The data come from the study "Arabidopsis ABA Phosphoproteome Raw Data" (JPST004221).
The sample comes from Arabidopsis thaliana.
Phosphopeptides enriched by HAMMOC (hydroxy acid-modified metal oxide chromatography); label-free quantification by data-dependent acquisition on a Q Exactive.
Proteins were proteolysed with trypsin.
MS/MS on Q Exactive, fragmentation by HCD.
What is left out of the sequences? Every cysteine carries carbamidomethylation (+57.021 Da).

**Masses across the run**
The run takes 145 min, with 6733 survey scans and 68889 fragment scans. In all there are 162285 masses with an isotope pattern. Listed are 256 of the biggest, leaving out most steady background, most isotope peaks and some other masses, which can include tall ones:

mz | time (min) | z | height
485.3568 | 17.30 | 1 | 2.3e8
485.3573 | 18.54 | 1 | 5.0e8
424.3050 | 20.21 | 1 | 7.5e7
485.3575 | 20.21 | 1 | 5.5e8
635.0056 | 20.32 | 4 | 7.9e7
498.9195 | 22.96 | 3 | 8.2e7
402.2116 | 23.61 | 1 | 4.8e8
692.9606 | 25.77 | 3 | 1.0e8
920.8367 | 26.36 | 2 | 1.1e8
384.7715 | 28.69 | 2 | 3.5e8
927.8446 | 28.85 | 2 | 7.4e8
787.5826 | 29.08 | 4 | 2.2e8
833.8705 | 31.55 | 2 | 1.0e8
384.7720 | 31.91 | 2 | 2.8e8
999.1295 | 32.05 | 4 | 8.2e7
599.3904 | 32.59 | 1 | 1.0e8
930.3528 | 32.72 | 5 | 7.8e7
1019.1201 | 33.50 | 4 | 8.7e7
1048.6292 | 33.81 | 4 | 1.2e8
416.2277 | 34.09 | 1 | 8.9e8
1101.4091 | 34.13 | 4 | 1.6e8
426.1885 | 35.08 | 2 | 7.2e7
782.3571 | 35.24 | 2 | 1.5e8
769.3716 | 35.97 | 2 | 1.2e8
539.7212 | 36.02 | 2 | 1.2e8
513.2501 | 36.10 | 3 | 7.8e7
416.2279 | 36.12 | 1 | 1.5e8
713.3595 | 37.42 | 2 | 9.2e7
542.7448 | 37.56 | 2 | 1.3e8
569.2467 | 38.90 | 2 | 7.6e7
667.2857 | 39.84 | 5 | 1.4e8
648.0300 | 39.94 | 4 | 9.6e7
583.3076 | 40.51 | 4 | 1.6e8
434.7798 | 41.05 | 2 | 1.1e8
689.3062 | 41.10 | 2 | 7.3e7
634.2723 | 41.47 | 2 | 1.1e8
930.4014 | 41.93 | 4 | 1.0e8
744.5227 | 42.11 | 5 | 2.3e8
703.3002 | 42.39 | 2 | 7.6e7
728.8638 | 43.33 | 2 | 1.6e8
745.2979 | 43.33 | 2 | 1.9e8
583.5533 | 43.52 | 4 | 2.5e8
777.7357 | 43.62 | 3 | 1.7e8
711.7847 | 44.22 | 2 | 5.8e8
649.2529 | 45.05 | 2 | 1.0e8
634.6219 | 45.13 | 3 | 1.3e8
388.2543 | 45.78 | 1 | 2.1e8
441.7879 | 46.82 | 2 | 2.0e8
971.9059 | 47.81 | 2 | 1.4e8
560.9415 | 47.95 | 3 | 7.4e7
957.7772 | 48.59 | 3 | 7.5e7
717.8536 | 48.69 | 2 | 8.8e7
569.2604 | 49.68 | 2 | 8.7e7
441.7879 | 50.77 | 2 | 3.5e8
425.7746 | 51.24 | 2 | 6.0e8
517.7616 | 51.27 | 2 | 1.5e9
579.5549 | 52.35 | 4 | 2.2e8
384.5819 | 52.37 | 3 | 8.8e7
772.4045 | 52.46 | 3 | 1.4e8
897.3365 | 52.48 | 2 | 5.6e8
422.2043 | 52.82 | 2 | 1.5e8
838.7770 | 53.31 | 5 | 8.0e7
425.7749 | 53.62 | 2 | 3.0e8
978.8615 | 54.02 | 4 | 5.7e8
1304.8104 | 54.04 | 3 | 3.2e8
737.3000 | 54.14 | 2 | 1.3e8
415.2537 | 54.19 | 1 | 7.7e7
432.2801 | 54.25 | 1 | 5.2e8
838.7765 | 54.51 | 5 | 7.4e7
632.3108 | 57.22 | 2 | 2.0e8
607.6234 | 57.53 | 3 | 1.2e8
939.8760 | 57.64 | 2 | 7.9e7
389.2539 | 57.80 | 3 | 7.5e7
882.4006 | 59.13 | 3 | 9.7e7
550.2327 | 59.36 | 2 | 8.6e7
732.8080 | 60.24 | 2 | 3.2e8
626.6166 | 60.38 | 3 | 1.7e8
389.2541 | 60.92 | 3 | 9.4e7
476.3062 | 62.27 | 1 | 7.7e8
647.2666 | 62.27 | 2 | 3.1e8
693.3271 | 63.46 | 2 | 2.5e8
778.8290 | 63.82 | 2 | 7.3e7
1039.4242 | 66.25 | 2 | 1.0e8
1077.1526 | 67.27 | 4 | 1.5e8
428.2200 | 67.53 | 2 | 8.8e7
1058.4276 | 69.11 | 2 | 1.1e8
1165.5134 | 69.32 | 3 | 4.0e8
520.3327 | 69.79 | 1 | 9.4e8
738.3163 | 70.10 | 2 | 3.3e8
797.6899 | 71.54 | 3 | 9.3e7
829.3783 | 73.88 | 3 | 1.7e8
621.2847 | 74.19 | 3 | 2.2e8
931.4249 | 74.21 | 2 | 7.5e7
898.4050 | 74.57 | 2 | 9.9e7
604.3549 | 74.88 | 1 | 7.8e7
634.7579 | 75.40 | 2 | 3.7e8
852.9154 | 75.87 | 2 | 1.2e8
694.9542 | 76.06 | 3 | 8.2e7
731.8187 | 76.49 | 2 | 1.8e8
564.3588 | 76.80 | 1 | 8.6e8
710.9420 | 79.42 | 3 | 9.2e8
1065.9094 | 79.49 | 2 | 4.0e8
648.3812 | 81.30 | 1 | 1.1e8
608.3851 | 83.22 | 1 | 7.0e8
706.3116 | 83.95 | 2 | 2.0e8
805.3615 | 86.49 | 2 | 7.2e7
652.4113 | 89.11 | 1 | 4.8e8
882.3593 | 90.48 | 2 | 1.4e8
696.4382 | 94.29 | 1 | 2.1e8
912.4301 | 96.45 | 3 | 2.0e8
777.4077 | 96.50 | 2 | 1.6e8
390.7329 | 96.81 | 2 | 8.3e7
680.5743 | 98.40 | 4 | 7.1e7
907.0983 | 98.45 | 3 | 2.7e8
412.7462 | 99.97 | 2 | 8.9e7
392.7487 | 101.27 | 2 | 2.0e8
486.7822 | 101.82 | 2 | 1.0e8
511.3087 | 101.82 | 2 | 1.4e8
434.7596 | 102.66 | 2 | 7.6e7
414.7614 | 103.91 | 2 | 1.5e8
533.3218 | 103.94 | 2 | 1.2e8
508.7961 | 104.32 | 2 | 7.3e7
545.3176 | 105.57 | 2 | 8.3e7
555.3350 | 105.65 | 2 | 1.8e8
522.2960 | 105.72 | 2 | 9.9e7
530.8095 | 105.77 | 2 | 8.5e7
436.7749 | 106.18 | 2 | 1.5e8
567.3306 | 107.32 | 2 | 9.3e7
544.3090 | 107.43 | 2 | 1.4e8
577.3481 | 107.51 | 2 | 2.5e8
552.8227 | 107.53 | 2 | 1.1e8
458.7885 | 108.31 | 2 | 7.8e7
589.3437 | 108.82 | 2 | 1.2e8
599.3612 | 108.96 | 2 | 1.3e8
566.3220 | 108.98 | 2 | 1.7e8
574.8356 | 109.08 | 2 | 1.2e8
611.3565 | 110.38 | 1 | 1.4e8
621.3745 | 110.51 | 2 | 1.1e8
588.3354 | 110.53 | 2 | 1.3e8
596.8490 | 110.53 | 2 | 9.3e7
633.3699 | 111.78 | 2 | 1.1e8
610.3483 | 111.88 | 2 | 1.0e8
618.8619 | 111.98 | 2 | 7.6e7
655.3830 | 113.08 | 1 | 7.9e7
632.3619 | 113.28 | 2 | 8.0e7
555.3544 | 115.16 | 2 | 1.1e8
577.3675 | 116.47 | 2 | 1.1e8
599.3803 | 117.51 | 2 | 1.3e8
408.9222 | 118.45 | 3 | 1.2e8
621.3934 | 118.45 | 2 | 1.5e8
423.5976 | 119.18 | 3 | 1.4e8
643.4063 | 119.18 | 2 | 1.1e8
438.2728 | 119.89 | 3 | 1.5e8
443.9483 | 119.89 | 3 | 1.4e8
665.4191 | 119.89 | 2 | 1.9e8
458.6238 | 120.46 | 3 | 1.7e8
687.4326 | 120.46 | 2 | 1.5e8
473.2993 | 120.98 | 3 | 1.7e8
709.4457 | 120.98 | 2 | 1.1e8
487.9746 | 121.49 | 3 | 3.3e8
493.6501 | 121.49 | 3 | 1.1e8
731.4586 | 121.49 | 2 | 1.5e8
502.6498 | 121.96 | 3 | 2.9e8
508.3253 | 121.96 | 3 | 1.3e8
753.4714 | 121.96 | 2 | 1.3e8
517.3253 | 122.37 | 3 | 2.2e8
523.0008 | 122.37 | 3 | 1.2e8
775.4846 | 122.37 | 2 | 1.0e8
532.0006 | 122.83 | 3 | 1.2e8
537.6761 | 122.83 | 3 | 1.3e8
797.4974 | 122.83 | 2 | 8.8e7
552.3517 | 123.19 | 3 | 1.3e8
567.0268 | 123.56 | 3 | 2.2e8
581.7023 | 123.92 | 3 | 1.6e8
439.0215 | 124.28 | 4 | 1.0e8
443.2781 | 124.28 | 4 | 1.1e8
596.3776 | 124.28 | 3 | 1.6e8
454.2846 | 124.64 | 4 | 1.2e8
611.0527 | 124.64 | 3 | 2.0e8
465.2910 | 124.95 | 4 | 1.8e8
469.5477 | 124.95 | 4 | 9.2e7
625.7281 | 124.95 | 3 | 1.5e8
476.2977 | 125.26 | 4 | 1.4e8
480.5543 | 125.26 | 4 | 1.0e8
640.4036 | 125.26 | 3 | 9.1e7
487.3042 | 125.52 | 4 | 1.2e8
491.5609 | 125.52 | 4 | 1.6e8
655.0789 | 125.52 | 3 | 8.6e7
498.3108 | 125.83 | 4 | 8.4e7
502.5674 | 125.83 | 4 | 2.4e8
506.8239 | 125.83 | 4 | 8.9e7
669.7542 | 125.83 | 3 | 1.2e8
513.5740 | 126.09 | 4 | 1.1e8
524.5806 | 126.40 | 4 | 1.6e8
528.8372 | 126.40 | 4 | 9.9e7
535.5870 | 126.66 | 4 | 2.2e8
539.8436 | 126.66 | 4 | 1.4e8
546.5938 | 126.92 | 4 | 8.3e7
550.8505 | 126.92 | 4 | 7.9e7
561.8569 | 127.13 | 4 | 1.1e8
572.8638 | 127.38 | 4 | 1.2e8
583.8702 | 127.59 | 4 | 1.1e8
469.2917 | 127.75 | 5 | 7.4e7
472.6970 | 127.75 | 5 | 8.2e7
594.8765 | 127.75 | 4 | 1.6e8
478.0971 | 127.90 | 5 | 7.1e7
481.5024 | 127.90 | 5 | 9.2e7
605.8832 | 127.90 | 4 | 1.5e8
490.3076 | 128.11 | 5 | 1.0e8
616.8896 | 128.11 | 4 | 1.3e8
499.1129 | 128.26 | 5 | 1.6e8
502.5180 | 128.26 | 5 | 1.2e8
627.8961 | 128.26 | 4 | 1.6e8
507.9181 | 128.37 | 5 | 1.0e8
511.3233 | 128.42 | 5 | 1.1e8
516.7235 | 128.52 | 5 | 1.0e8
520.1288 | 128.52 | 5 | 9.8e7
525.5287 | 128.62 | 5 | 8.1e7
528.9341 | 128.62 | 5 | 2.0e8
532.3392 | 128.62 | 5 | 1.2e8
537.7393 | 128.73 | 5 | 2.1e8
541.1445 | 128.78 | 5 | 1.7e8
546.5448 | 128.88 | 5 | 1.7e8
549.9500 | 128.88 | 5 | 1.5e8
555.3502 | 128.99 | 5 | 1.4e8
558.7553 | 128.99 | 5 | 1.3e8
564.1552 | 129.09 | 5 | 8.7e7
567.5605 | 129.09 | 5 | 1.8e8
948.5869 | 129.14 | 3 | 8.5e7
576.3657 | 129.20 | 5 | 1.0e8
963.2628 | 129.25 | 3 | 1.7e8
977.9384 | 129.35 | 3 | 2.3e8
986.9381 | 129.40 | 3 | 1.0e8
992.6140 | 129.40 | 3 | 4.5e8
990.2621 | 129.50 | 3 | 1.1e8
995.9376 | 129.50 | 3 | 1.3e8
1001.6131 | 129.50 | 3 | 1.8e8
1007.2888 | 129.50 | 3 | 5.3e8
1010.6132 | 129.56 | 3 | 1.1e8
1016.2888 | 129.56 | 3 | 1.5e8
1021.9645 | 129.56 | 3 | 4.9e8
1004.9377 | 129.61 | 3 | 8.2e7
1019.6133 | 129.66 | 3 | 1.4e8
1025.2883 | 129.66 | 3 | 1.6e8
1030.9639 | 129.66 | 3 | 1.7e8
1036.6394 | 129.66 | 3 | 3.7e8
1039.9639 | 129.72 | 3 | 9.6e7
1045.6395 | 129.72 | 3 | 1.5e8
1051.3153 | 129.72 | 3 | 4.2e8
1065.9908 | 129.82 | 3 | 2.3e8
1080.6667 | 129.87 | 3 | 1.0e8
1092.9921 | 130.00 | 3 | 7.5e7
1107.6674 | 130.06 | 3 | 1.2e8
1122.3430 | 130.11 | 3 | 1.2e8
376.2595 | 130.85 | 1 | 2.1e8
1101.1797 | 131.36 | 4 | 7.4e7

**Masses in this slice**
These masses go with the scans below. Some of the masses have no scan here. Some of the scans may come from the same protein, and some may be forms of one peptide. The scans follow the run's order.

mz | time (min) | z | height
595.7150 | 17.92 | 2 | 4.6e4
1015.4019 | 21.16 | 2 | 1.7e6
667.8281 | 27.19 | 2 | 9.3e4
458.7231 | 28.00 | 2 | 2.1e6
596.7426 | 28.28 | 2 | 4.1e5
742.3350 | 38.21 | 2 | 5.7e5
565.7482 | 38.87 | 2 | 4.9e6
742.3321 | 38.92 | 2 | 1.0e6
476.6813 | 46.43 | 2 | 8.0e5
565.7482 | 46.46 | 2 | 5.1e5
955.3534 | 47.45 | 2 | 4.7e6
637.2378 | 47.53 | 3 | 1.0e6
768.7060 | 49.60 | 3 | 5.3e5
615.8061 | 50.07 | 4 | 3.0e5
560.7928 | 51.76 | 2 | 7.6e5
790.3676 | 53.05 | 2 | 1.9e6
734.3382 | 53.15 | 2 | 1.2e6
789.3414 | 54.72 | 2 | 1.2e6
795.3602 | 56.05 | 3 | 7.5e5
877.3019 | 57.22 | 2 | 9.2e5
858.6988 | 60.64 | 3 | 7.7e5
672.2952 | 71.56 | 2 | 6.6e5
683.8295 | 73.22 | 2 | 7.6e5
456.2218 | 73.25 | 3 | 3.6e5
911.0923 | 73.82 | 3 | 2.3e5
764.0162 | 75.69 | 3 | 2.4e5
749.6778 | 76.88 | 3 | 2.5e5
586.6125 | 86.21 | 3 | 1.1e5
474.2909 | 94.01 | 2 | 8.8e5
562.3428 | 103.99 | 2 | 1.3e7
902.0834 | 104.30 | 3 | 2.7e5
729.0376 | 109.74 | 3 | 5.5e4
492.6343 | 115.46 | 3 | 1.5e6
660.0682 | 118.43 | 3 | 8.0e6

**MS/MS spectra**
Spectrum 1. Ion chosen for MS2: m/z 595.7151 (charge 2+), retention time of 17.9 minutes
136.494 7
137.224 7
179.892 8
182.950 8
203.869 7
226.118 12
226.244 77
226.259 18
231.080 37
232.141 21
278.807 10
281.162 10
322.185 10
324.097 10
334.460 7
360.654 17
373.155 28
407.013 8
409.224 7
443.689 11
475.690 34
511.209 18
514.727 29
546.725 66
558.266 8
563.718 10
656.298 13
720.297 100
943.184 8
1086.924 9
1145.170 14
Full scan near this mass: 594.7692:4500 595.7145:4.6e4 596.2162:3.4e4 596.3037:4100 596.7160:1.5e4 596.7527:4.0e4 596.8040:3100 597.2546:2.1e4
Annotation: -
Peptide candidates: not identified

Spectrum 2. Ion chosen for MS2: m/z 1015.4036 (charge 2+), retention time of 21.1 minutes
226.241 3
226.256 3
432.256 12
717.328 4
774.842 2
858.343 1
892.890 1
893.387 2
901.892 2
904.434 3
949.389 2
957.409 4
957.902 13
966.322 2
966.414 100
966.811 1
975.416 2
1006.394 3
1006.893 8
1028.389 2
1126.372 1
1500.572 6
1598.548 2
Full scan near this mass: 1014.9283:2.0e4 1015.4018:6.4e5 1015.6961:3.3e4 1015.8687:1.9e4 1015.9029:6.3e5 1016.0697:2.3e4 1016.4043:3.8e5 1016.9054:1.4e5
Annotation: 432.256 is y3, 957.409 is y8, 1598.548 is b13, 1500.572 is b13-H3PO4, 966.414 is p-H3PO4²⁺, 1006.394 is p-H2O²⁺, 1006.893 is p-NH3²⁺
Peptide candidates:
* QQFQSM[Oxidation]M[Oxidation]CMIS[Phospho]GGKER (confidence 25%)
* QQFQSM[Oxidation]MCM[Oxidation]IS[Phospho]GGKER (confidence 15%)
* QQFQSMM[Oxidation]CM[Oxidation]IS[Phospho]GGKER (confidence 10%)
* QQFQS[Phospho]M[Oxidation]M[Oxidation]CMISGGKER (confidence 5%)

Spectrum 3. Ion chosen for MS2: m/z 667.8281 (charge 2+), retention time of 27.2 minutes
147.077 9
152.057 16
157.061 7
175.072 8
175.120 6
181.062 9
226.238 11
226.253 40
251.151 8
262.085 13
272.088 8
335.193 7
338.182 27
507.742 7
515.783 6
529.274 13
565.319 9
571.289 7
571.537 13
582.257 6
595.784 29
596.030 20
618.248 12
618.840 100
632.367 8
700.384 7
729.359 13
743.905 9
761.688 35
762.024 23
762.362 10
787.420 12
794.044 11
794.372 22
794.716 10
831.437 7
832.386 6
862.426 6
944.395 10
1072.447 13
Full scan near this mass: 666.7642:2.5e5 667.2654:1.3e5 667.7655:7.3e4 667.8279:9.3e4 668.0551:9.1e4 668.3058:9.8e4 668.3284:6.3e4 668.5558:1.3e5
Annotation: 335.193 is y3, 632.367 is y6, 618.840 is p-H3PO4²⁺
Peptide candidates:
* RHS[Phospho]LEPSITSK (confidence 55%)

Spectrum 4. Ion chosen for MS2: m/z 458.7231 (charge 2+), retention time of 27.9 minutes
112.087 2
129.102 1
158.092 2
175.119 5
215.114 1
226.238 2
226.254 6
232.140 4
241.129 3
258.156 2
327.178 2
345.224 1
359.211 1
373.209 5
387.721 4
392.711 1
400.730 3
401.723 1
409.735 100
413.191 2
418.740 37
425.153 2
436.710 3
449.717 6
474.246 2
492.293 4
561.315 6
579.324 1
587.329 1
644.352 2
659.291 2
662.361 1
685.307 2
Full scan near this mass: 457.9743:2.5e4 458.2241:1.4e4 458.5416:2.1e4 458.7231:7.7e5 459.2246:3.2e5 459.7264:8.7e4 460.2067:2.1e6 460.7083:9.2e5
Annotation: 175.119 is y1, 232.140 is y2, 345.224 is y3, 492.293 is y4, 659.291 is y5, 258.156 is b2, 425.153 is b3, 685.307 is b5, 158.092 is y1-NH3, 215.114 is y2-NH3, 561.315 is y5-H3PO4, 359.211 is y6-H3PO4²⁺, 241.129 is b2-NH3, 327.178 is b3-H3PO4, 474.246 is b4-H3PO4, 587.329 is b5-H3PO4, 644.352 is b6-H3PO4, 409.735 is p-H3PO4²⁺, 449.717 is p-H2O²⁺, 112.087 is Imm-R-NH3
Peptide candidates:
* TRS[Phospho]FLGR (confidence 99%)

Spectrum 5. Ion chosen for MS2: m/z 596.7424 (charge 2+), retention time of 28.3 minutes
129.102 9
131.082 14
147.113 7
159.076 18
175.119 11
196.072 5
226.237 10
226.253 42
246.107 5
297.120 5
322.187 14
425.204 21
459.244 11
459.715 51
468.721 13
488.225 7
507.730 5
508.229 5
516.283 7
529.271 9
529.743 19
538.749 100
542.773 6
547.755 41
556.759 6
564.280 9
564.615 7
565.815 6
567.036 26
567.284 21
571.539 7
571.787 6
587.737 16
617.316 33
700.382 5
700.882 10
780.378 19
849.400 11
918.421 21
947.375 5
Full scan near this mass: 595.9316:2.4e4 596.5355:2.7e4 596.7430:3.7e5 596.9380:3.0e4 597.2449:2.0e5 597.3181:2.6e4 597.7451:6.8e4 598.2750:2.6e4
Annotation: 147.113 is y1, 780.378 is y6, 947.375 is y7, 159.076 is b2, 246.107 is b3, 129.102 is y1-H2O, 849.400 is y7-H3PO4, 425.204 is y7-H3PO4²⁺, 468.721 is y8-H3PO4²⁺, 131.082 is a2, 547.755 is p-H3PO4²⁺, 587.737 is p-H2O²⁺
Peptide candidates:
* ASSS[Phospho]CLSCIK (confidence 60%)
* ASSSCLS[Phospho]CIK (confidence 5%)

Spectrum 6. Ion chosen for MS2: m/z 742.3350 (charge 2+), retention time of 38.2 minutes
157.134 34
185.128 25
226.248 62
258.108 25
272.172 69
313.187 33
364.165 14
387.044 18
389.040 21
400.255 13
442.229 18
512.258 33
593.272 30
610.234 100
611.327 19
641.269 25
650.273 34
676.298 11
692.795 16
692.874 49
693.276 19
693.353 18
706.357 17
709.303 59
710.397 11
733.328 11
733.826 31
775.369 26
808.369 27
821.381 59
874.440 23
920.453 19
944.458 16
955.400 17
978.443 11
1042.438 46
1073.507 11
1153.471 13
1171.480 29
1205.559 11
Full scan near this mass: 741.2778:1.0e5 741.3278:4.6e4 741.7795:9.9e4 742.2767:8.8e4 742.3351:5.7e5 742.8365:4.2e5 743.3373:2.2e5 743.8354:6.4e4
Annotation: 272.172 is y2, 610.234 is y5, 709.303 is y6, 808.369 is y7, 955.400 is y8, 1042.438 is y9, 1171.480 is y10, 650.273 is y11²⁺, 185.128 is b2, 313.187 is b3, 442.229 is b4, 676.298 is b6, 775.369 is b7, 874.440 is b8, 512.258 is y5-H3PO4, 611.327 is y6-H3PO4, 710.397 is y7-H3PO4, 944.458 is y9-H3PO4, 978.443 is y9-CH4SO, 1073.507 is y10-H3PO4, 1153.471 is y10-H2O, 641.269 is y11-H2O²⁺, 157.134 is a2, 733.328 is p-H2O²⁺, 733.826 is p-NH3²⁺, 258.108 is internal QE
Peptide candidates:
* ALQESM[Oxidation]VVGNS[Phospho]PR (confidence 99%)

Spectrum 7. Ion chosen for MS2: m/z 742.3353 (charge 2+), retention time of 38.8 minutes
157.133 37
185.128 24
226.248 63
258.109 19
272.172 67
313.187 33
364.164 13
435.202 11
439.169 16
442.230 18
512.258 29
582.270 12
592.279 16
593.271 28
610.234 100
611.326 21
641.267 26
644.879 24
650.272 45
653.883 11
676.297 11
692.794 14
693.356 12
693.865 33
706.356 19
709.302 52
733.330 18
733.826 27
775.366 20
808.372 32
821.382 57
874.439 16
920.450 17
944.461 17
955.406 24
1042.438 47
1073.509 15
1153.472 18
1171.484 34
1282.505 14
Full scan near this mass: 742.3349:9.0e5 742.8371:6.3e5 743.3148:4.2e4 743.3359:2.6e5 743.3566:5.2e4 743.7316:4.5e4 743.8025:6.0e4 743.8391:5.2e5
The same precursor as scan 6. The peaks in common include that scan's y2, y5, y6, y7, y8, y9, y10 and y11²⁺.
Annotation: 272.172 is y2, 439.169 is y3, 610.234 is y5, 709.302 is y6, 808.372 is y7, 955.406 is y8, 1042.438 is y9, 1171.484 is y10, 650.272 is y11²⁺, 185.128 is b2, 313.187 is b3, 442.230 is b4, 676.297 is b6, 775.366 is b7, 874.439 is b8, 512.258 is y5-H3PO4, 611.326 is y6-H3PO4, 944.461 is y9-H3PO4, 1073.509 is y10-H3PO4, 1153.472 is y10-H2O, 1282.505 is y11-NH3, 641.267 is y11-H2O²⁺, 157.133 is a2, 733.330 is p-H2O²⁺, 733.826 is p-NH3²⁺, 258.109 is internal QE
Peptide candidates:
* ALQESM[Oxidation]VVGNS[Phospho]PR (confidence 99%)

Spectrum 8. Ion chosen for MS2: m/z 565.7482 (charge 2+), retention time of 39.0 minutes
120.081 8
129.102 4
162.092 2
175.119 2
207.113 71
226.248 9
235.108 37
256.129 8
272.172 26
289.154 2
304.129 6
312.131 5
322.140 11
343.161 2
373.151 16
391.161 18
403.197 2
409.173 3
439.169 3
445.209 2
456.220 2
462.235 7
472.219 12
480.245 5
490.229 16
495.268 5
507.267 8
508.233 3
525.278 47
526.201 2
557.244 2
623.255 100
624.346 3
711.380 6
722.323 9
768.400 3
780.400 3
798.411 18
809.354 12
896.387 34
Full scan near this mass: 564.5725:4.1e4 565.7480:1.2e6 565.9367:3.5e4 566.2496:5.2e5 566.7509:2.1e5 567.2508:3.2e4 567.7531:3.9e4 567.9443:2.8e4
Annotation: 175.119 is y1, 272.172 is y2, 439.169 is y3, 526.201 is y4, 623.255 is y5, 312.131 is y5²⁺, 722.323 is y6, 809.354 is y7, 896.387 is y8, 235.108 is b2, 322.140 is b3, 409.173 is b4, 525.278 is y5-H3PO4, 624.346 is y6-H3PO4, 711.380 is y7-H3PO4, 798.411 is y8-H3PO4, 304.129 is b3-H2O, 391.161 is b4-H2O, 490.229 is b5-H2O, 207.113 is a2, 120.081 is Imm-F
Peptide candidates:
* SFSSVPSS[Phospho]PR (confidence 98%)

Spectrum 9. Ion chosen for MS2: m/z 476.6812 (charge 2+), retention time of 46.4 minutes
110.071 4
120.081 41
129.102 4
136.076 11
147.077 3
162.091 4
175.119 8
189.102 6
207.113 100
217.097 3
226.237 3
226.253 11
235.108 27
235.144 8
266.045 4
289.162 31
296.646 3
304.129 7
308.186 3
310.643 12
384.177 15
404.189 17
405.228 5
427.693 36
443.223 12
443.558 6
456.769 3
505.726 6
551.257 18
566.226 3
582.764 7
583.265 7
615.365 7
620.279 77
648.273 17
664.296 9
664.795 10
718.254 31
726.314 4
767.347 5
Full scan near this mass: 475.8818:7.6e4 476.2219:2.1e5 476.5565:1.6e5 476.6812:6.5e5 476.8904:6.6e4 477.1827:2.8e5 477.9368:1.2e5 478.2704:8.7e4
Annotation: 175.119 is y1, 289.162 is y2, 404.189 is y3, 551.257 is y4, 718.254 is y5, 235.108 is b2, 620.279 is y5-H3PO4, 310.643 is y5-H3PO4²⁺, 767.347 is y6-H3PO4, 384.177 is y6-H3PO4²⁺, 217.097 is b2-H2O, 304.129 is b3-H3PO4, 566.226 is b5-H3PO4, 207.113 is a2, 427.693 is p-H3PO4²⁺, 120.081 is Imm-F
Peptide candidates:
* SFS[Phospho]FDNR (confidence 99%)

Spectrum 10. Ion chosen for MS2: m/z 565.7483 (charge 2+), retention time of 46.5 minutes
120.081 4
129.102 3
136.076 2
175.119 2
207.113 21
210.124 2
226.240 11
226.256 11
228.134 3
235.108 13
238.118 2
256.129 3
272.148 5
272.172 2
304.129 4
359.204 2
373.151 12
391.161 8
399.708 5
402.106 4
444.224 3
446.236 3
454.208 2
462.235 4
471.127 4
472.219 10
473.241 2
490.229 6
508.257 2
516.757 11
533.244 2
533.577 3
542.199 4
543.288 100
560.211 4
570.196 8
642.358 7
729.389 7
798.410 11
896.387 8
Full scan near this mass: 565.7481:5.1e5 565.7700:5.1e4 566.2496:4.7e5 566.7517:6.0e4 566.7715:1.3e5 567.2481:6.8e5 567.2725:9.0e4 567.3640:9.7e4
The same precursor as scan 8, but 7 min later. A modification may sit on another residue here, which would move the fragments between the two sites. Shared peaks include scan 8's b2, y1, y2 and y8.
Annotation: 175.119 is y1, 272.172 is y2, 359.204 is y3, 446.236 is y4, 543.288 is y5, 272.148 is y5²⁺, 642.358 is y6, 729.389 is y7, 896.387 is y8, 235.108 is b2, 402.106 is b3, 798.410 is y8-H3PO4, 399.708 is y8-H3PO4²⁺, 473.241 is y9-H3PO4²⁺, 304.129 is b3-H3PO4, 391.161 is b4-H3PO4, 471.127 is b4-H2O, 490.229 is b5-H3PO4, 570.196 is b5-H2O, 207.113 is a2, 516.757 is p-H3PO4²⁺, 120.081 is Imm-F
Peptide candidates:
* SFS[Phospho]SVPSSPR (confidence 99%)

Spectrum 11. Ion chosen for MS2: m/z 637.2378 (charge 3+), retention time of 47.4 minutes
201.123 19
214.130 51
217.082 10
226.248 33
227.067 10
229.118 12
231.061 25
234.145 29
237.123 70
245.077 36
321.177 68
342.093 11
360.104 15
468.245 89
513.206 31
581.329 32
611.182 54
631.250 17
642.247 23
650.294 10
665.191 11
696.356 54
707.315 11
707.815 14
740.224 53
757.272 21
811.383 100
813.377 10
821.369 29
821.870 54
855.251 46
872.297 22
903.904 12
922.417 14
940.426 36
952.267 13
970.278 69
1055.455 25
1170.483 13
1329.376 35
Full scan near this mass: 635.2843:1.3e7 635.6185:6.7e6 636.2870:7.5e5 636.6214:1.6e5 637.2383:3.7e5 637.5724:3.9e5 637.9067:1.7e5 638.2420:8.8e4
Annotation: 234.145 is y2, 321.177 is y3, 468.245 is y4, 581.329 is y5, 696.356 is y6, 811.383 is y7, 940.426 is y8, 1055.455 is y9, 1170.483 is y10, 214.130 is b2, 611.182 is b5, 740.224 is b6, 855.251 is b7, 970.278 is b8, 1329.376 is b11, 665.191 is b11²⁺, 922.417 is y8-H2O, 513.206 is b5-H3PO4, 642.247 is b6-H3PO4, 757.272 is b7-H3PO4, 872.297 is b8-H3PO4, 952.267 is b8-H2O, 201.123 is internal DI-CO, 217.082 is internal DE-CO, 227.067 is internal DE-H2O, 229.118 is internal DI, 231.061 is internal DD, 245.077 is internal DE, 342.093 is internal DDE-H2O, 360.104 is internal DDE
Peptide candidates:
* RGS[Phospho]DDEDDEDDIFSSK (confidence 99%)

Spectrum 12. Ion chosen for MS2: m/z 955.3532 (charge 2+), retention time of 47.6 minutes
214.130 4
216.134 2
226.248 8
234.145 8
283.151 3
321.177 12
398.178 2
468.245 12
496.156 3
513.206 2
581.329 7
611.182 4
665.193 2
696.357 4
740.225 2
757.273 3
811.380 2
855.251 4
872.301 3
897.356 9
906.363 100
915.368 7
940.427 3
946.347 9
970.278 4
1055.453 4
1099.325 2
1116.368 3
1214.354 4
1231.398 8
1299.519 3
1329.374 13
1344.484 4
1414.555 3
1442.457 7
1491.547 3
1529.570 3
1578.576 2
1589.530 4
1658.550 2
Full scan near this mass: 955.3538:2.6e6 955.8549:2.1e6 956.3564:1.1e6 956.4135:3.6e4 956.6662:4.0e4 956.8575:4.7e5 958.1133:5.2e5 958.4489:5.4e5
The same neutral mass as scan 11, at another charge and at about the same time. Recurring here: scan 11's y2, y3, y4, y5, y6, y7, y8 and y9.
Annotation: 234.145 is y2, 321.177 is y3, 468.245 is y4, 581.329 is y5, 696.357 is y6, 811.380 is y7, 940.427 is y8, 1055.453 is y9, 1299.519 is y11, 1414.555 is y12, 1529.570 is y13, 214.130 is b2, 496.156 is b4, 611.182 is b5, 740.225 is b6, 855.251 is b7, 970.278 is b8, 1099.325 is b9, 1214.354 is b10, 1329.374 is b11, 665.193 is b11²⁺, 1442.457 is b12, 1589.530 is b13, 216.134 is y2-H2O, 283.151 is b3-H3PO4, 398.178 is b4-H3PO4, 513.206 is b5-H3PO4, 757.273 is b7-H3PO4, 872.301 is b8-H3PO4, 1116.368 is b10-H3PO4, 1231.398 is b11-H3PO4, 1344.484 is b12-H3PO4, 1491.547 is b13-H3PO4, 1578.576 is b14-H3PO4, 1658.550 is b14-H2O, 906.363 is p-H3PO4²⁺, 946.347 is p-H2O²⁺
Peptide candidates:
* RGS[Phospho]DDEDDEDDIFSSK (confidence 99%)

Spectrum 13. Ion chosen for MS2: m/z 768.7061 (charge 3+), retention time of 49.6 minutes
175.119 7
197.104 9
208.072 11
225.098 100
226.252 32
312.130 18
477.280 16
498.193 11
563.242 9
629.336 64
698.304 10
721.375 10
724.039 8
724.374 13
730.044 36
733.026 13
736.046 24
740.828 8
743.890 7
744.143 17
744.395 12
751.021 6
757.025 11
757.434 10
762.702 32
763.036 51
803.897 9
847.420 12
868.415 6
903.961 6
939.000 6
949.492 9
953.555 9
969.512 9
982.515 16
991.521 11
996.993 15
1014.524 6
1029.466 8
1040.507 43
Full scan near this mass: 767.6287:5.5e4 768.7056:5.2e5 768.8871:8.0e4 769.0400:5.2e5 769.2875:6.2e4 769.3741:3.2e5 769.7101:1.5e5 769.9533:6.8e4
Annotation: 175.119 is y1, 629.336 is y6, 757.434 is y7, 953.555 is y9, 477.280 is y9²⁺, 803.897 is y15²⁺, 847.420 is y16²⁺, 903.961 is y17²⁺, 996.993 is y19²⁺, 1040.507 is y20²⁺, 225.098 is b2, 312.130 is b3, 498.193 is b5, 698.304 is b7, 868.415 is b9, 991.521 is y20-H3PO4²⁺, 197.104 is a2, 736.046 is p-H3PO4³⁺, 762.702 is p-H2O³⁺, 763.036 is p-NH3³⁺
Peptide candidates:
* SHSGELSGLSQTS[Phospho]PVKPGSVNR (confidence 70%)
* SHSGELSGLS[Phospho]QTSPVKPGSVNR (confidence 10%)
* SHSGELSGLSQT[Phospho]SPVKPGSVNR (confidence 10%)

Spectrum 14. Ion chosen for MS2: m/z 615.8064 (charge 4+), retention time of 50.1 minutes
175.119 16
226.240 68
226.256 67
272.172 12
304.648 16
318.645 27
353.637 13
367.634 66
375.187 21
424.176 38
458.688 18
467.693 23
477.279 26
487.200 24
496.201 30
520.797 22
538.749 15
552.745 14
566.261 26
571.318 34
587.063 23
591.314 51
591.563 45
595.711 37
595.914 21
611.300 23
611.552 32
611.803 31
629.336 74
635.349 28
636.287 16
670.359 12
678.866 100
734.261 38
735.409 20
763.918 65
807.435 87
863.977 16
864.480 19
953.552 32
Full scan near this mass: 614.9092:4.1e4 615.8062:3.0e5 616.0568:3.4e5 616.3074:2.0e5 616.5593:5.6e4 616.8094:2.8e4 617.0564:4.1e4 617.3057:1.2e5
Annotation: 175.119 is y1, 629.336 is y6, 953.552 is y9, 477.279 is y9²⁺, 520.797 is y10²⁺, 571.318 is y11²⁺, 635.349 is y12²⁺, 678.866 is y13²⁺, 735.409 is y14²⁺, 763.918 is y15²⁺, 807.435 is y16²⁺, 863.977 is y17²⁺, 734.261 is b6, 367.634 is b6²⁺, 424.176 is b7²⁺, 467.693 is b8²⁺, 496.201 is b9²⁺, 552.745 is b10²⁺, 611.300 is b17³⁺, 636.287 is b6-H3PO4, 318.645 is b6-H3PO4²⁺, 375.187 is b7-H3PO4²⁺, 458.688 is b8-H2O²⁺, 487.200 is b9-H2O²⁺, 591.314 is p-H3PO4⁴⁺, 611.552 is p-NH3⁴⁺, 591.563 is p-H3PO4⁴⁺+i, 611.803 is p-NH3⁴⁺+i, 864.480 is y17²⁺+i
Peptide candidates:
* RS[Phospho]HSGELSGLSQTSPVKPGSVNR (confidence 55%)
* RSHS[Phospho]GELSGLSQTSPVKPGSVNR (confidence 45%)

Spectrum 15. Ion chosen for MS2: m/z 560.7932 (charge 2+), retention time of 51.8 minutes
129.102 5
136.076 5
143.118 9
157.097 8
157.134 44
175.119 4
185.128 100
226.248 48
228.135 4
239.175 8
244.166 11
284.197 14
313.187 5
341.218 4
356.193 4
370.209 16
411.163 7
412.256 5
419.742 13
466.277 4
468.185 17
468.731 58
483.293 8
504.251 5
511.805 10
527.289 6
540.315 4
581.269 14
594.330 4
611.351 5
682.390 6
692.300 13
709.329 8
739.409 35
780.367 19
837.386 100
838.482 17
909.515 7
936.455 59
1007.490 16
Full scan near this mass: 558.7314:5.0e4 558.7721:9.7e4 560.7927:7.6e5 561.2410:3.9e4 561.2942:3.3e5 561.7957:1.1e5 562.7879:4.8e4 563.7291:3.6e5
Annotation: 244.166 is y2, 411.163 is y3, 468.185 is y4, 581.269 is y5, 709.329 is y6, 780.367 is y7, 837.386 is y8, 936.455 is y9, 468.731 is y9²⁺, 1007.490 is y10, 504.251 is y10²⁺, 185.128 is b2, 284.197 is b3, 341.218 is b4, 412.256 is b5, 540.315 is b6, 129.102 is y1-H2O, 313.187 is y3-H3PO4, 370.209 is y4-H3PO4, 483.293 is y5-H3PO4, 611.351 is y6-H3PO4, 692.300 is y6-NH3, 682.390 is y7-H3PO4, 739.409 is y8-H3PO4, 838.482 is y9-H3PO4, 419.742 is y9-H3PO4²⁺, 909.515 is y10-H3PO4, 157.134 is a2, 511.805 is p-H3PO4²⁺, 157.097 is internal VG, 228.135 is internal AVG, 356.193 is internal VGAQ
Peptide candidates:
* LAVGAQIGS[Phospho]PK (confidence 99%)

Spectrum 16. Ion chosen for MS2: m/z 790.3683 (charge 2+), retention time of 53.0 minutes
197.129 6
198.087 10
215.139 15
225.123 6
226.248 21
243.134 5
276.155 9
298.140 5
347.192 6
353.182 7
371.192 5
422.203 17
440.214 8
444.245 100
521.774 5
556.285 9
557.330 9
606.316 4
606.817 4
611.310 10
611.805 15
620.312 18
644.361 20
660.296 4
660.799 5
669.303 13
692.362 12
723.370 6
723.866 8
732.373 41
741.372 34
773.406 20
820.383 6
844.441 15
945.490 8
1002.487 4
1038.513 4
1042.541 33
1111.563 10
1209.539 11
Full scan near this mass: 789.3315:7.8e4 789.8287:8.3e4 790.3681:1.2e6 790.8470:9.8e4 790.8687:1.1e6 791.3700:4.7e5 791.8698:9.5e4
Annotation: 276.155 is y2, 347.192 is y3, 444.245 is y4, 557.330 is y5, 644.361 is y6, 773.406 is y7, 844.441 is y8, 945.490 is y9, 1042.541 is y10, 521.774 is y10²⁺, 1209.539 is y11, 669.303 is y12²⁺, 243.134 is b2, 371.192 is b3, 1111.563 is y11-H3PO4, 556.285 is y11-H3PO4²⁺, 620.312 is y12-H3PO4²⁺, 660.296 is y12-H2O²⁺, 225.123 is b2-H2O, 353.182 is b3-H2O, 440.214 is b4-H3PO4, 1038.513 is b10-H3PO4, 215.139 is a2, 741.372 is p-H3PO4²⁺, 298.140 is internal PAE, 660.799 is y12-H2O²⁺+i
Peptide candidates:
* ELQS[Phospho]PTAESLPAEK (confidence 99%)

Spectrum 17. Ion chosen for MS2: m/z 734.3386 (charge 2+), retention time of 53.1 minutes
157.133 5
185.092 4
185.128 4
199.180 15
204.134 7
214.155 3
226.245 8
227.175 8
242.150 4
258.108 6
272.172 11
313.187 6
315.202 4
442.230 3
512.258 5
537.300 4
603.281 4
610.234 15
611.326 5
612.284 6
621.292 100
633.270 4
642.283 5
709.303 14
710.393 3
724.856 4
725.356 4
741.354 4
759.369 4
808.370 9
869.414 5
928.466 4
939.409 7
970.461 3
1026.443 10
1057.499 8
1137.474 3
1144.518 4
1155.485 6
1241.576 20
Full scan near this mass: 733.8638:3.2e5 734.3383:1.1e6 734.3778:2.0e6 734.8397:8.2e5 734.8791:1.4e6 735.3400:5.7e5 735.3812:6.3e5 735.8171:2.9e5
Against scan 6, this peptide measures about 15.99 Da lighter. Recurring here: scan 6's b2, b3, b4, y2, y5, y6 and y7. Moved by the same mass: scan 6's b7 to 759.369, y8 to 939.409, y9 to 1026.443, y10 to 1155.485.
Annotation: 272.172 is y2, 610.234 is y5, 709.303 is y6, 808.370 is y7, 939.409 is y8, 1026.443 is y9, 1155.485 is y10, 185.128 is b2, 313.187 is b3, 442.230 is b4, 759.369 is b7, 512.258 is y5-H3PO4, 611.326 is y6-H3PO4, 710.393 is y7-H3PO4, 928.466 is y9-H3PO4, 1057.499 is y10-H3PO4, 1137.474 is y10-H2O, 633.270 is y11-H2O²⁺, 741.354 is b7-H2O, 157.133 is a2
Peptide candidates:
* ALQESMVVGNS[Phospho]PR (confidence 99%)

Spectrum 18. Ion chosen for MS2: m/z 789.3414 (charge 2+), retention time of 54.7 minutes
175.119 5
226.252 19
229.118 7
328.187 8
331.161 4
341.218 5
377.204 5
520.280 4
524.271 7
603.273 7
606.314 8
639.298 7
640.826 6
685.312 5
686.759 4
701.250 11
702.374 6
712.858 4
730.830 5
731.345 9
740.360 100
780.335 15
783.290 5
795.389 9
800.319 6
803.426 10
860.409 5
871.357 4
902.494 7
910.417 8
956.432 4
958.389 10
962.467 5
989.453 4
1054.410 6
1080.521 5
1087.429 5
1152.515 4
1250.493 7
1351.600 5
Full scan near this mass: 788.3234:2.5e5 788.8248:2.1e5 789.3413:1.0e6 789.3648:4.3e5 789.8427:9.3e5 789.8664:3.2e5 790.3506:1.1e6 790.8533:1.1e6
Annotation: 701.250 is y6, 800.319 is y7, 871.357 is y8, 958.389 is y9, 1087.429 is y10, 1250.493 is y11, 229.118 is b2, 328.187 is b3, 603.273 is y6-H3PO4, 783.290 is y7-NH3, 860.409 is y9-H3PO4, 989.453 is y10-H3PO4, 1152.515 is y11-H3PO4, 780.335 is p-H2O²⁺
Peptide candidates:
* LDVYESAVGDSNT[Phospho]K (confidence 50%)
* LDVYESAVGDS[Phospho]NTK (confidence 45%)

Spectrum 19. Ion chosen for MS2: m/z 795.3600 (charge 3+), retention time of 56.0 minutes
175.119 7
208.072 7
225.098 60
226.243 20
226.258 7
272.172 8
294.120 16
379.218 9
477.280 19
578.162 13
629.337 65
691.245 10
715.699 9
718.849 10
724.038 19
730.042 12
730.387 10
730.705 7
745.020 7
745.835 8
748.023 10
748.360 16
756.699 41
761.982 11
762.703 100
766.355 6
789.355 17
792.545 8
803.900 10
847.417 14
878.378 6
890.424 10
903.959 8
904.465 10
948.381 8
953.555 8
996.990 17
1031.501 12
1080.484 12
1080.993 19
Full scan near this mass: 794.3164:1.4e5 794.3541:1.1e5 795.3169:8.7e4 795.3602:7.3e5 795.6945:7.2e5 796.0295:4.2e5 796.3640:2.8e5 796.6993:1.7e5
Annotation: 175.119 is y1, 629.337 is y6, 379.218 is y7²⁺, 953.555 is y9, 477.280 is y9²⁺, 718.849 is y13²⁺, 803.900 is y15²⁺, 847.417 is y16²⁺, 903.959 is y17²⁺, 996.990 is y19²⁺, 1080.484 is y20²⁺, 225.098 is b2, 578.162 is b5, 691.245 is b6, 948.381 is b9, 878.378 is b16²⁺, 1031.501 is y20-H3PO4²⁺, 294.120 is b3-H3PO4, 762.703 is p-H3PO4³⁺, 789.355 is p-H2O³⁺, 904.465 is y17²⁺+i, 1080.993 is y20²⁺+i
Peptide candidates:
* SHS[Phospho]GELSGLSQTS[Phospho]PVKPGSVNR (confidence 70%)
* SHS[Phospho]GELSGLSQT[Phospho]SPVKPGSVNR (confidence 10%)
* SHS[Phospho]GELSGLS[Phospho]QTSPVKPGSVNR (confidence 10%)

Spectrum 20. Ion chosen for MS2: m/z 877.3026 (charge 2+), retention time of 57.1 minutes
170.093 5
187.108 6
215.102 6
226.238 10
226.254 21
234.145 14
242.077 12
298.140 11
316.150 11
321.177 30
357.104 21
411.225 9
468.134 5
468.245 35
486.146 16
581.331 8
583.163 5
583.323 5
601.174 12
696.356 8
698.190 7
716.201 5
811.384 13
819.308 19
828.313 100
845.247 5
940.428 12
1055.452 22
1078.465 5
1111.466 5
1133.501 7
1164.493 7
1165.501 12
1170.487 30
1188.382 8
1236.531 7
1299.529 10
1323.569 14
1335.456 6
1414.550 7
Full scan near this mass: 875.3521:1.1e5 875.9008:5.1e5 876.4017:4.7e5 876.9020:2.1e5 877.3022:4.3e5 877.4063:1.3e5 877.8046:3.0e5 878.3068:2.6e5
Against scan 11, the neutral mass is about 156.10 Da lighter. Shared peaks include that scan's y3, y4, y5, y6, y7, y8, y9 and y10.
Annotation: 234.145 is y2, 321.177 is y3, 468.245 is y4, 581.331 is y5, 696.356 is y6, 811.384 is y7, 940.428 is y8, 1055.452 is y9, 1170.487 is y10, 1299.529 is y11, 1414.550 is y12, 242.077 is b3-H3PO4, 357.104 is b4-H3PO4, 486.146 is b5-H3PO4, 601.174 is b6-H3PO4, 716.201 is b7-H3PO4, 845.247 is b8-H3PO4, 1188.382 is b11-H3PO4, 1335.456 is b12-H3PO4, 828.313 is p-H3PO4²⁺
Peptide candidates:
* GS[Phospho]DDEDDEDDIFSSK (confidence 99%)

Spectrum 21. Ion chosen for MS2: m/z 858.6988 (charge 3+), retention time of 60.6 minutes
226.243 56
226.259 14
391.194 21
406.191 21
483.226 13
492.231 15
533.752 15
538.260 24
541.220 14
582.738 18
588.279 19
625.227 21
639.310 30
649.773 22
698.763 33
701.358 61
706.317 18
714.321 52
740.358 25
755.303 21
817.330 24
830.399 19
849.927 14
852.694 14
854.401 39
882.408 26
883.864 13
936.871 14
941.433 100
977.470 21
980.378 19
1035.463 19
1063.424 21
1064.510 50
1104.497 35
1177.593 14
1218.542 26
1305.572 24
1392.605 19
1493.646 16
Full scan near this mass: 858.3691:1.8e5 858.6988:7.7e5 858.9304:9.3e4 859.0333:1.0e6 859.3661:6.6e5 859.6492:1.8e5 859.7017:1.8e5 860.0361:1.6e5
Annotation: 391.194 is y3, 538.260 is y4, 639.310 is y5, 740.358 is y6, 854.401 is y7, 941.433 is y8, 1104.497 is y9, 1218.542 is y10, 1305.572 is y11, 1392.605 is y12, 1493.646 is y13, 588.279 is b5, 541.220 is b10²⁺, 817.330 is b15²⁺, 714.321 is b7-H3PO4, 406.191 is b8-H3PO4²⁺, 882.408 is b9-H3PO4, 1063.424 is b10-H2O, 492.231 is b10-H3PO4²⁺, 582.738 is b11-H2O²⁺, 852.694 is p-H2O³⁺
Peptide candidates:
* HSYTVGS[Phospho]PATTSSNYSNTTFTDR (confidence 95%)

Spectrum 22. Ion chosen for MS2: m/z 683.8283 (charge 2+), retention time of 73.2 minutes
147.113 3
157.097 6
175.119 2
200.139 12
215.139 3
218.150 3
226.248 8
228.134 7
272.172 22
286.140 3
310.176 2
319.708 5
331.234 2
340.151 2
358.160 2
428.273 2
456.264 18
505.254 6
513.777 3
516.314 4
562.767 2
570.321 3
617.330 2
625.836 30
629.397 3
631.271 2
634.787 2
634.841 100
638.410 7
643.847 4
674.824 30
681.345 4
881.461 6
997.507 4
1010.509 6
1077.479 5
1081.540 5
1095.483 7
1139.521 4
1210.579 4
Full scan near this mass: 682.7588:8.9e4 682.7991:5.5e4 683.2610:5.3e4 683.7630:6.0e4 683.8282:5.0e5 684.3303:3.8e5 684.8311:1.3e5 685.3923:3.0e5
Annotation: 175.119 is y1, 272.172 is y2, 428.273 is y3, 638.410 is y5, 319.708 is y5²⁺, 505.254 is y8²⁺, 562.767 is y9²⁺, 358.160 is b3, 1095.483 is b9, 456.264 is y8-H3PO4²⁺, 513.777 is y9-H3PO4²⁺, 570.321 is y10-H3PO4²⁺, 340.151 is b3-H2O, 631.271 is b6-H3PO4, 997.507 is b9-H3PO4, 1077.479 is b9-H2O, 215.139 is a2, 634.841 is p-H3PO4²⁺, 674.824 is p-H2O²⁺
Peptide candidates:
* ELDFGS[Phospho]PLRPR (confidence 99%)

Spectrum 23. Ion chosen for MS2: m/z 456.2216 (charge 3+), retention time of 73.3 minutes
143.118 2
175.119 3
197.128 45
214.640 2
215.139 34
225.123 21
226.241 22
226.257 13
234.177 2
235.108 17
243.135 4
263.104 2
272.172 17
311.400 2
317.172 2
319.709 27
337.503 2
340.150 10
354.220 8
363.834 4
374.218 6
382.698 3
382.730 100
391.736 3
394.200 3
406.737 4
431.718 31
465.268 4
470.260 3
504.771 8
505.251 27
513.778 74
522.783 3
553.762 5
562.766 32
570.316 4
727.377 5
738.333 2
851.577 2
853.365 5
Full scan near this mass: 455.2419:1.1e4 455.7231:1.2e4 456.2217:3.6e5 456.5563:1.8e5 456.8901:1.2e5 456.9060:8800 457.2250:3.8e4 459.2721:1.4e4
Same neutral mass as scan 22, in a different charge state and at about the same time. The peaks in common include scan 22's y1, y2, y5²⁺, y8²⁺ and y9²⁺.
Annotation: 175.119 is y1, 272.172 is y2, 214.640 is y3²⁺, 319.709 is y5²⁺, 431.718 is y7²⁺, 505.251 is y8²⁺, 562.766 is y9²⁺, 243.135 is b2, 354.220 is y6-H3PO4²⁺, 394.200 is y6-H2O²⁺, 382.730 is y7-H3PO4²⁺, 513.778 is y9-H3PO4²⁺, 553.762 is y9-H2O²⁺, 570.316 is y10-H3PO4²⁺, 225.123 is b2-H2O, 340.150 is b3-H2O, 215.139 is a2, 235.108 is internal DF-CO, 263.104 is internal DF
Peptide candidates:
* ELDFGS[Phospho]PLRPR (confidence 99%)

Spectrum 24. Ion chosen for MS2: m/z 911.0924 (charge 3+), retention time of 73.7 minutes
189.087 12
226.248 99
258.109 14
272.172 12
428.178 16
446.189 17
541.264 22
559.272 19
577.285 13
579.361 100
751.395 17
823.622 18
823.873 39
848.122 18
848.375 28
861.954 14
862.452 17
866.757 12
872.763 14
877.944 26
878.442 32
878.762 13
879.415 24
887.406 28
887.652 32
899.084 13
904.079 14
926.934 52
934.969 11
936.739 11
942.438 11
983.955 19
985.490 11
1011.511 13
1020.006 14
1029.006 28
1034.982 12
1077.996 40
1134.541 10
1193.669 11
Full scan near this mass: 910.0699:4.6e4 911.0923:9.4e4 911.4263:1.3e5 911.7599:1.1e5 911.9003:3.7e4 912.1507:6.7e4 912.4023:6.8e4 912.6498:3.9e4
Annotation: 272.172 is y2, 579.361 is y5, 751.395 is y14²⁺, 926.934 is y17²⁺, 983.955 is y18²⁺, 1077.996 is y20²⁺, 1134.541 is y21²⁺, 189.087 is b2, 577.285 is b6, 1193.669 is y12-H3PO4, 877.944 is y17-H3PO4²⁺, 934.969 is y18-H3PO4²⁺, 985.490 is y19-H3PO4²⁺, 1029.006 is y20-H3PO4²⁺, 258.109 is b3-H2O, 446.189 is b5-H2O, 559.272 is b6-H2O, 878.442 is y17-H3PO4²⁺+i
Peptide candidates:
* TSSSTISTNPSS[Phospho]PISTAS[Phospho]TGKPPLPR (confidence 30%)
* TSSSTISTNPSS[Phospho]PIS[Phospho]TASTGKPPLPR (confidence 20%)
* TSSSTISTNPSS[Phospho]PISTAST[Phospho]GKPPLPR (confidence 15%)
* TSSSTISTNPSS[Phospho]PIST[Phospho]ASTGKPPLPR (confidence 10%)

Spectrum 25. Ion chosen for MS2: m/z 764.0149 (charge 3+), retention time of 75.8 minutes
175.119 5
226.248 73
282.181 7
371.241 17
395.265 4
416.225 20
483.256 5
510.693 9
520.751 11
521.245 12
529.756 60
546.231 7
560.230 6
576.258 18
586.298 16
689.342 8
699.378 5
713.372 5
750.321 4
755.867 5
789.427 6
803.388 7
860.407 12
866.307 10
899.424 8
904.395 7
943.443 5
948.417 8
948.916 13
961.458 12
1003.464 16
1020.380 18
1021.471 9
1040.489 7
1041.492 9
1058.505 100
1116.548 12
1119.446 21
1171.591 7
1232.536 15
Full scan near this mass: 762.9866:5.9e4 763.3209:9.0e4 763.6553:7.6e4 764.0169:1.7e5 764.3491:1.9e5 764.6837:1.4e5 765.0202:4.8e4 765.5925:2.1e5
Annotation: 175.119 is y1, 416.225 is y4, 576.258 is y5, 689.342 is y6, 803.388 is y7, 860.407 is y8, 961.458 is y9, 1058.505 is y10, 529.756 is y10²⁺, 1171.591 is y11, 586.298 is y11²⁺, 866.307 is b10, 1020.380 is b12, 1119.446 is b13, 1232.536 is b14, 943.443 is y9-H2O, 1040.489 is y10-H2O, 1041.492 is y10-NH3, 520.751 is y10-H2O²⁺, 521.245 is y10-NH3²⁺, 1021.471 is b13-H3PO4, 483.256 is internal PTGNI
Peptide candidates:
* GGGSGATS[Phospho]PNPGVLPTGNICPSGR (confidence 65%)
* GGGS[Phospho]GATSPNPGVLPTGNICPSGR (confidence 15%)
* GGGSGAT[Phospho]SPNPGVLPTGNICPSGR (confidence 10%)

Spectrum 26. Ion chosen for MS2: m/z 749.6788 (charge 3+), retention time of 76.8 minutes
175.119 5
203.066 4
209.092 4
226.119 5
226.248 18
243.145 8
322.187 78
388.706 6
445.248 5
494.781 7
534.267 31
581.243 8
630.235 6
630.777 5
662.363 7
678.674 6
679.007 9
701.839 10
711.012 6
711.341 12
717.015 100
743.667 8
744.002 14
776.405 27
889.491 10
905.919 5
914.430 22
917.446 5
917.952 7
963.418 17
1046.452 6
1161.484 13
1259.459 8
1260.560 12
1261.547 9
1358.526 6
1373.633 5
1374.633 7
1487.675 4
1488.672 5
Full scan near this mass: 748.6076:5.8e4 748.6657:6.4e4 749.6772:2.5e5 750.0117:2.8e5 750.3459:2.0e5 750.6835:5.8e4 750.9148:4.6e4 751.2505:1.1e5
Annotation: 175.119 is y1, 322.187 is y2, 534.267 is y4, 662.363 is y5, 776.405 is y6, 388.706 is y6²⁺, 889.491 is y7, 445.248 is y7²⁺, 494.781 is y8²⁺, 203.066 is b2, 1259.459 is b10, 630.235 is b10²⁺, 1358.526 is b11, 963.418 is b16²⁺, 917.446 is y15-H3PO4²⁺, 1046.452 is b9-H3PO4, 1161.484 is b10-H3PO4, 581.243 is b10-H3PO4²⁺, 1260.560 is b11-H3PO4, 630.777 is b11-H3PO4²⁺, 1373.633 is b12-H3PO4, 1487.675 is b13-H3PO4, 914.430 is b16-H3PO4²⁺, 717.015 is p-H3PO4³⁺, 743.667 is p-H2O³⁺, 744.002 is p-NH3³⁺, 243.145 is internal NK, 917.952 is y15-H3PO4²⁺+i, 1374.633 is b12-H3PO4+i, 1488.672 is b13-H3PO4+i
Peptide candidates:
* DSLS[Phospho]FQRDDDVINKPDFR (confidence 90%)

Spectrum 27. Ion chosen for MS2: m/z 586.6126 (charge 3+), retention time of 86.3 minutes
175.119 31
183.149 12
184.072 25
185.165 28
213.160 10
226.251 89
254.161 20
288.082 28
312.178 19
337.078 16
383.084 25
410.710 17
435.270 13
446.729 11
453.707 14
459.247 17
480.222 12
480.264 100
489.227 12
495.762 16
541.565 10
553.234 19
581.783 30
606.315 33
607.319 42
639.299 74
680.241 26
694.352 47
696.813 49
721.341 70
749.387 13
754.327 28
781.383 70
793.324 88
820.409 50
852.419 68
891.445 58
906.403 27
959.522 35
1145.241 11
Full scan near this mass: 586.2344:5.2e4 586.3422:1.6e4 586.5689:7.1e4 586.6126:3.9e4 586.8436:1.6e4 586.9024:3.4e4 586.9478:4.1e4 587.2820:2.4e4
Annotation: 175.119 is y1, 435.270 is y3, 607.319 is y5, 694.352 is y6, 781.383 is y7, 852.419 is y8, 254.161 is b2, 680.241 is b6, 793.324 is b7, 906.403 is b8, 453.707 is b8²⁺, 489.227 is b9²⁺, 480.222 is b9-H2O²⁺
Peptide candidates:
* RPS[Phospho]SGDLLASSGDFLR (confidence 55%)
* RPSS[Phospho]GDLLASSGDFLR (confidence 45%)

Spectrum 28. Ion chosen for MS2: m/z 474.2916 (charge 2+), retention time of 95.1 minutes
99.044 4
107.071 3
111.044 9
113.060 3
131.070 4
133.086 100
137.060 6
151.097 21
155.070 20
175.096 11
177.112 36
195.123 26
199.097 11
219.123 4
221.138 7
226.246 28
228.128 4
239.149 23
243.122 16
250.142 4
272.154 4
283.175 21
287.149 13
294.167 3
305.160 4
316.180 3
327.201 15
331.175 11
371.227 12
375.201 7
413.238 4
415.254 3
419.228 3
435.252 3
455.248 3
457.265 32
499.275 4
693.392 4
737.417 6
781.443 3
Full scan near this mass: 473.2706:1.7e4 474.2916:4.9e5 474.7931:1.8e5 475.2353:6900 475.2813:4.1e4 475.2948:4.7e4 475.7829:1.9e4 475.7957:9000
Annotation: -
Peptide candidates: not identified

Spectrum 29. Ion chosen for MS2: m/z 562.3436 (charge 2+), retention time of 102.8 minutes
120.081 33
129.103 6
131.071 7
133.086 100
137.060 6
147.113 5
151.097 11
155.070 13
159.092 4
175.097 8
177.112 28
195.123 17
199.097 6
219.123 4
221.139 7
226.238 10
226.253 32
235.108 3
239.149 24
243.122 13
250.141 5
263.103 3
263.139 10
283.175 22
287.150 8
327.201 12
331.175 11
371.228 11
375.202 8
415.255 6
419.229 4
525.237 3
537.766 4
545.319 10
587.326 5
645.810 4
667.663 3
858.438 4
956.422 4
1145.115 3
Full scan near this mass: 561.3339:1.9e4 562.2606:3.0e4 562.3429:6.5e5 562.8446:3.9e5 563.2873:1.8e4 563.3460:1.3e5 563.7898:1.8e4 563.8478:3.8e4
Annotation: -
Peptide candidates: none found

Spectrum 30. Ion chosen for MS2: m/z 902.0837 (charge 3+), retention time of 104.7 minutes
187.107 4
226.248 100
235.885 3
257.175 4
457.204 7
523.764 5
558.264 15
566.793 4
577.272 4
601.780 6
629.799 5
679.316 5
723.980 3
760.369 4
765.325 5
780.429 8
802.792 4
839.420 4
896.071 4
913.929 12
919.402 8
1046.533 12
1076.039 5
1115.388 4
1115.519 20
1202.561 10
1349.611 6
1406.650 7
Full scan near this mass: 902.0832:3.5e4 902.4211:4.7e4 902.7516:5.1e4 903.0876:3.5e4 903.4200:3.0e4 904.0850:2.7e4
Annotation: 577.272 is y5, 919.402 is y8, 1115.519 is y10, 558.264 is y10²⁺, 1202.561 is y11, 601.780 is y11²⁺, 1349.611 is y12, 1406.650 is y13, 760.369 is y14²⁺, 913.929 is y17²⁺, 765.325 is b8, 457.204 is b6-H3PO4, 780.429 is b9-H3PO4, 896.071 is p-H2O³⁺
Peptide candidates:
* SASAGT[Phospho]PLIYSGLGFSPVNNNNNSSR (confidence 45%)
* SAS[Phospho]AGTPLIYSGLGFSPVNNNNNSSR (confidence 25%)
* S[Phospho]ASAGTPLIYSGLGFSPVNNNNNSSR (confidence 20%)

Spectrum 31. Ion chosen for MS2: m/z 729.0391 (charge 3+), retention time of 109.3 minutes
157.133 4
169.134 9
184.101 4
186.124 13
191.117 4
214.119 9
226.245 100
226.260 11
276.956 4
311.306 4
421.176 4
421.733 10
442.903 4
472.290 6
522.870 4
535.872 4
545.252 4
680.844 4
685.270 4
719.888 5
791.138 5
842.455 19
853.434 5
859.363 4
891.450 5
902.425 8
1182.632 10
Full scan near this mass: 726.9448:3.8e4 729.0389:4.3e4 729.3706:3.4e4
Annotation: -
Peptide candidates: no peptide assigned

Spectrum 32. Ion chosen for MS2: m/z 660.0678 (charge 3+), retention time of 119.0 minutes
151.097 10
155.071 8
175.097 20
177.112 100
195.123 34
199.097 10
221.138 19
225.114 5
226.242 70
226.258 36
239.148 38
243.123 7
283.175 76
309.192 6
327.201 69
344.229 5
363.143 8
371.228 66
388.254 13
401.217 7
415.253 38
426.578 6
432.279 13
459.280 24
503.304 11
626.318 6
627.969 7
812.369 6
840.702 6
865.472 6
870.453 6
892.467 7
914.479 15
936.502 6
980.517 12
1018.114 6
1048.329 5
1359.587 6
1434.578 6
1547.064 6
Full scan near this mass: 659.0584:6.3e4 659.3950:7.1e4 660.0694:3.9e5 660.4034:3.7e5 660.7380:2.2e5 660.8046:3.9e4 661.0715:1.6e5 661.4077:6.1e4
Annotation: -
Peptide candidates: unidentified

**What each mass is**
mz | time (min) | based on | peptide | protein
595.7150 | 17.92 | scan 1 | unassigned | -
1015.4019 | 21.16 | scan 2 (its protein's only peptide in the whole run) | QQFQSM[Oxidation]M[Oxidation]CMIS[Phospho]GGKER (only a guess) | TBL16, if the peptide is right (rests on one peptide)
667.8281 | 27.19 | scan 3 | RHS[Phospho]LEPSITSK (uncertain) | TTL4, if the peptide is right
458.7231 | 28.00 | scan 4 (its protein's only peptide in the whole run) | TRS[Phospho]FLGR | DRP3B (rests on one peptide)
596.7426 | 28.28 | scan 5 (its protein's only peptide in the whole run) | ASSS[Phospho]CLSCIK (uncertain) | SSI4, if the peptide is right (rests on one peptide)
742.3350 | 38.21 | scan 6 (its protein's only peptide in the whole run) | ALQESM[Oxidation]VVGNS[Phospho]PR | DA1 (rests on one peptide)
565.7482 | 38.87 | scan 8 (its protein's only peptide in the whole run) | SFSSVPSS[Phospho]PR | MCI2.1 (rests on one peptide)
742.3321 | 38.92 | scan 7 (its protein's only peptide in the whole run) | ALQESM[Oxidation]VVGNS[Phospho]PR | DA1 (rests on one peptide)
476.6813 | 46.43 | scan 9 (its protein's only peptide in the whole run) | SFS[Phospho]FDNR | DUF547 domain-containing protein (A0A178VYD2) (rests on one peptide)
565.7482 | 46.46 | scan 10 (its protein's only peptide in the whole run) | SFS[Phospho]SVPSSPR | MCI2.1 (rests on one peptide)
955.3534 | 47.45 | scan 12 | RGS[Phospho]DDEDDEDDIFSSK | DDB2
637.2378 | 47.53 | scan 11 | RGS[Phospho]DDEDDEDDIFSSK | DDB2
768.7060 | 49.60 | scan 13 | SHSGELSGLSQTS[Phospho]PVKPGSVNR (site uncertain) | TTL4
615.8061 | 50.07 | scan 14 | RS[Phospho]HSGELSGLSQTSPVKPGSVNR (site uncertain) | TTL4
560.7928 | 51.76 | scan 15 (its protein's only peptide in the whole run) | LAVGAQIGS[Phospho]PK | AIPP2 (rests on one peptide)
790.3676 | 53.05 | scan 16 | ELQS[Phospho]PTAESLPAEK | Signal recognition particle subunit SRP68 (A0A654GEA1)
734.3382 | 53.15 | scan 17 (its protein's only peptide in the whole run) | ALQESMVVGNS[Phospho]PR | DA1 (rests on one peptide)
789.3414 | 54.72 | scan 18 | LDVYESAVGDSNT[Phospho]K (site uncertain) | Signal recognition particle subunit SRP68 (A0A654GEA1)
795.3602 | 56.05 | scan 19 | SHS[Phospho]GELSGLSQTS[Phospho]PVKPGSVNR (site uncertain) | TTL4
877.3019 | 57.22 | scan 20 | GS[Phospho]DDEDDEDDIFSSK | DDB2
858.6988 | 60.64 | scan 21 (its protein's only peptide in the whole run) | HSYTVGS[Phospho]PATTSSNYSNTTFTDR | CRCK2 (rests on one peptide)
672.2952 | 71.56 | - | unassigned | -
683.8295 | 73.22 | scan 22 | ELDFGS[Phospho]PLRPR | TTL4
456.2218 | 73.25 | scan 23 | ELDFGS[Phospho]PLRPR | TTL4
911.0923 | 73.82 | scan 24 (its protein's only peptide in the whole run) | TSSSTISTNPSS[Phospho]PISTAS[Phospho]TGKPPLPR (only a guess) | SR1IP1, if the peptide is right (rests on one peptide)
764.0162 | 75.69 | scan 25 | GGGSGATS[Phospho]PNPGVLPTGNICPSGR (site uncertain) | TTL4
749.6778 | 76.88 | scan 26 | DSLS[Phospho]FQRDDDVINKPDFR | TTL4
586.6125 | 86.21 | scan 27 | RPS[Phospho]SGDLLASSGDFLR (site uncertain) | TTG1
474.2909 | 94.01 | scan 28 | unassigned | -
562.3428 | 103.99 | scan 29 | probably a PEG-type polymer or detergent, in a series 44.026 Da apart in neutral mass | -
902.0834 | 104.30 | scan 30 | SASAGT[Phospho]PLIYSGLGFSPVNNNNNSSR (site uncertain) | TTL4
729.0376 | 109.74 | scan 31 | unassigned | -
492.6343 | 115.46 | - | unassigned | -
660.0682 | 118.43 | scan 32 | unassigned | -

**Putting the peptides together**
- Scans 11, 12 and 20: 2 peptides of Protein DAMAGED DNA-BINDING 2 (DDB2, Q6NQ88). These scans cover residues 523-538 of its 557 residues.
- Scans 13, 14, 19, 22, 23, 25, 26 and 30: 6 peptides of TPR repeat-containing thioredoxin TTL4 (TTL4, Q84JR9). These scans cover residues 19-47, 82-104 and 113-162 of its 682 residues. Scan 3 may belong here too.
- Scans 16 and 18: 2 peptides of Signal recognition particle subunit SRP68 (At5g61970, A0A654GEA1). These scans cover residues 294-307 and 539-552 of its 605 residues.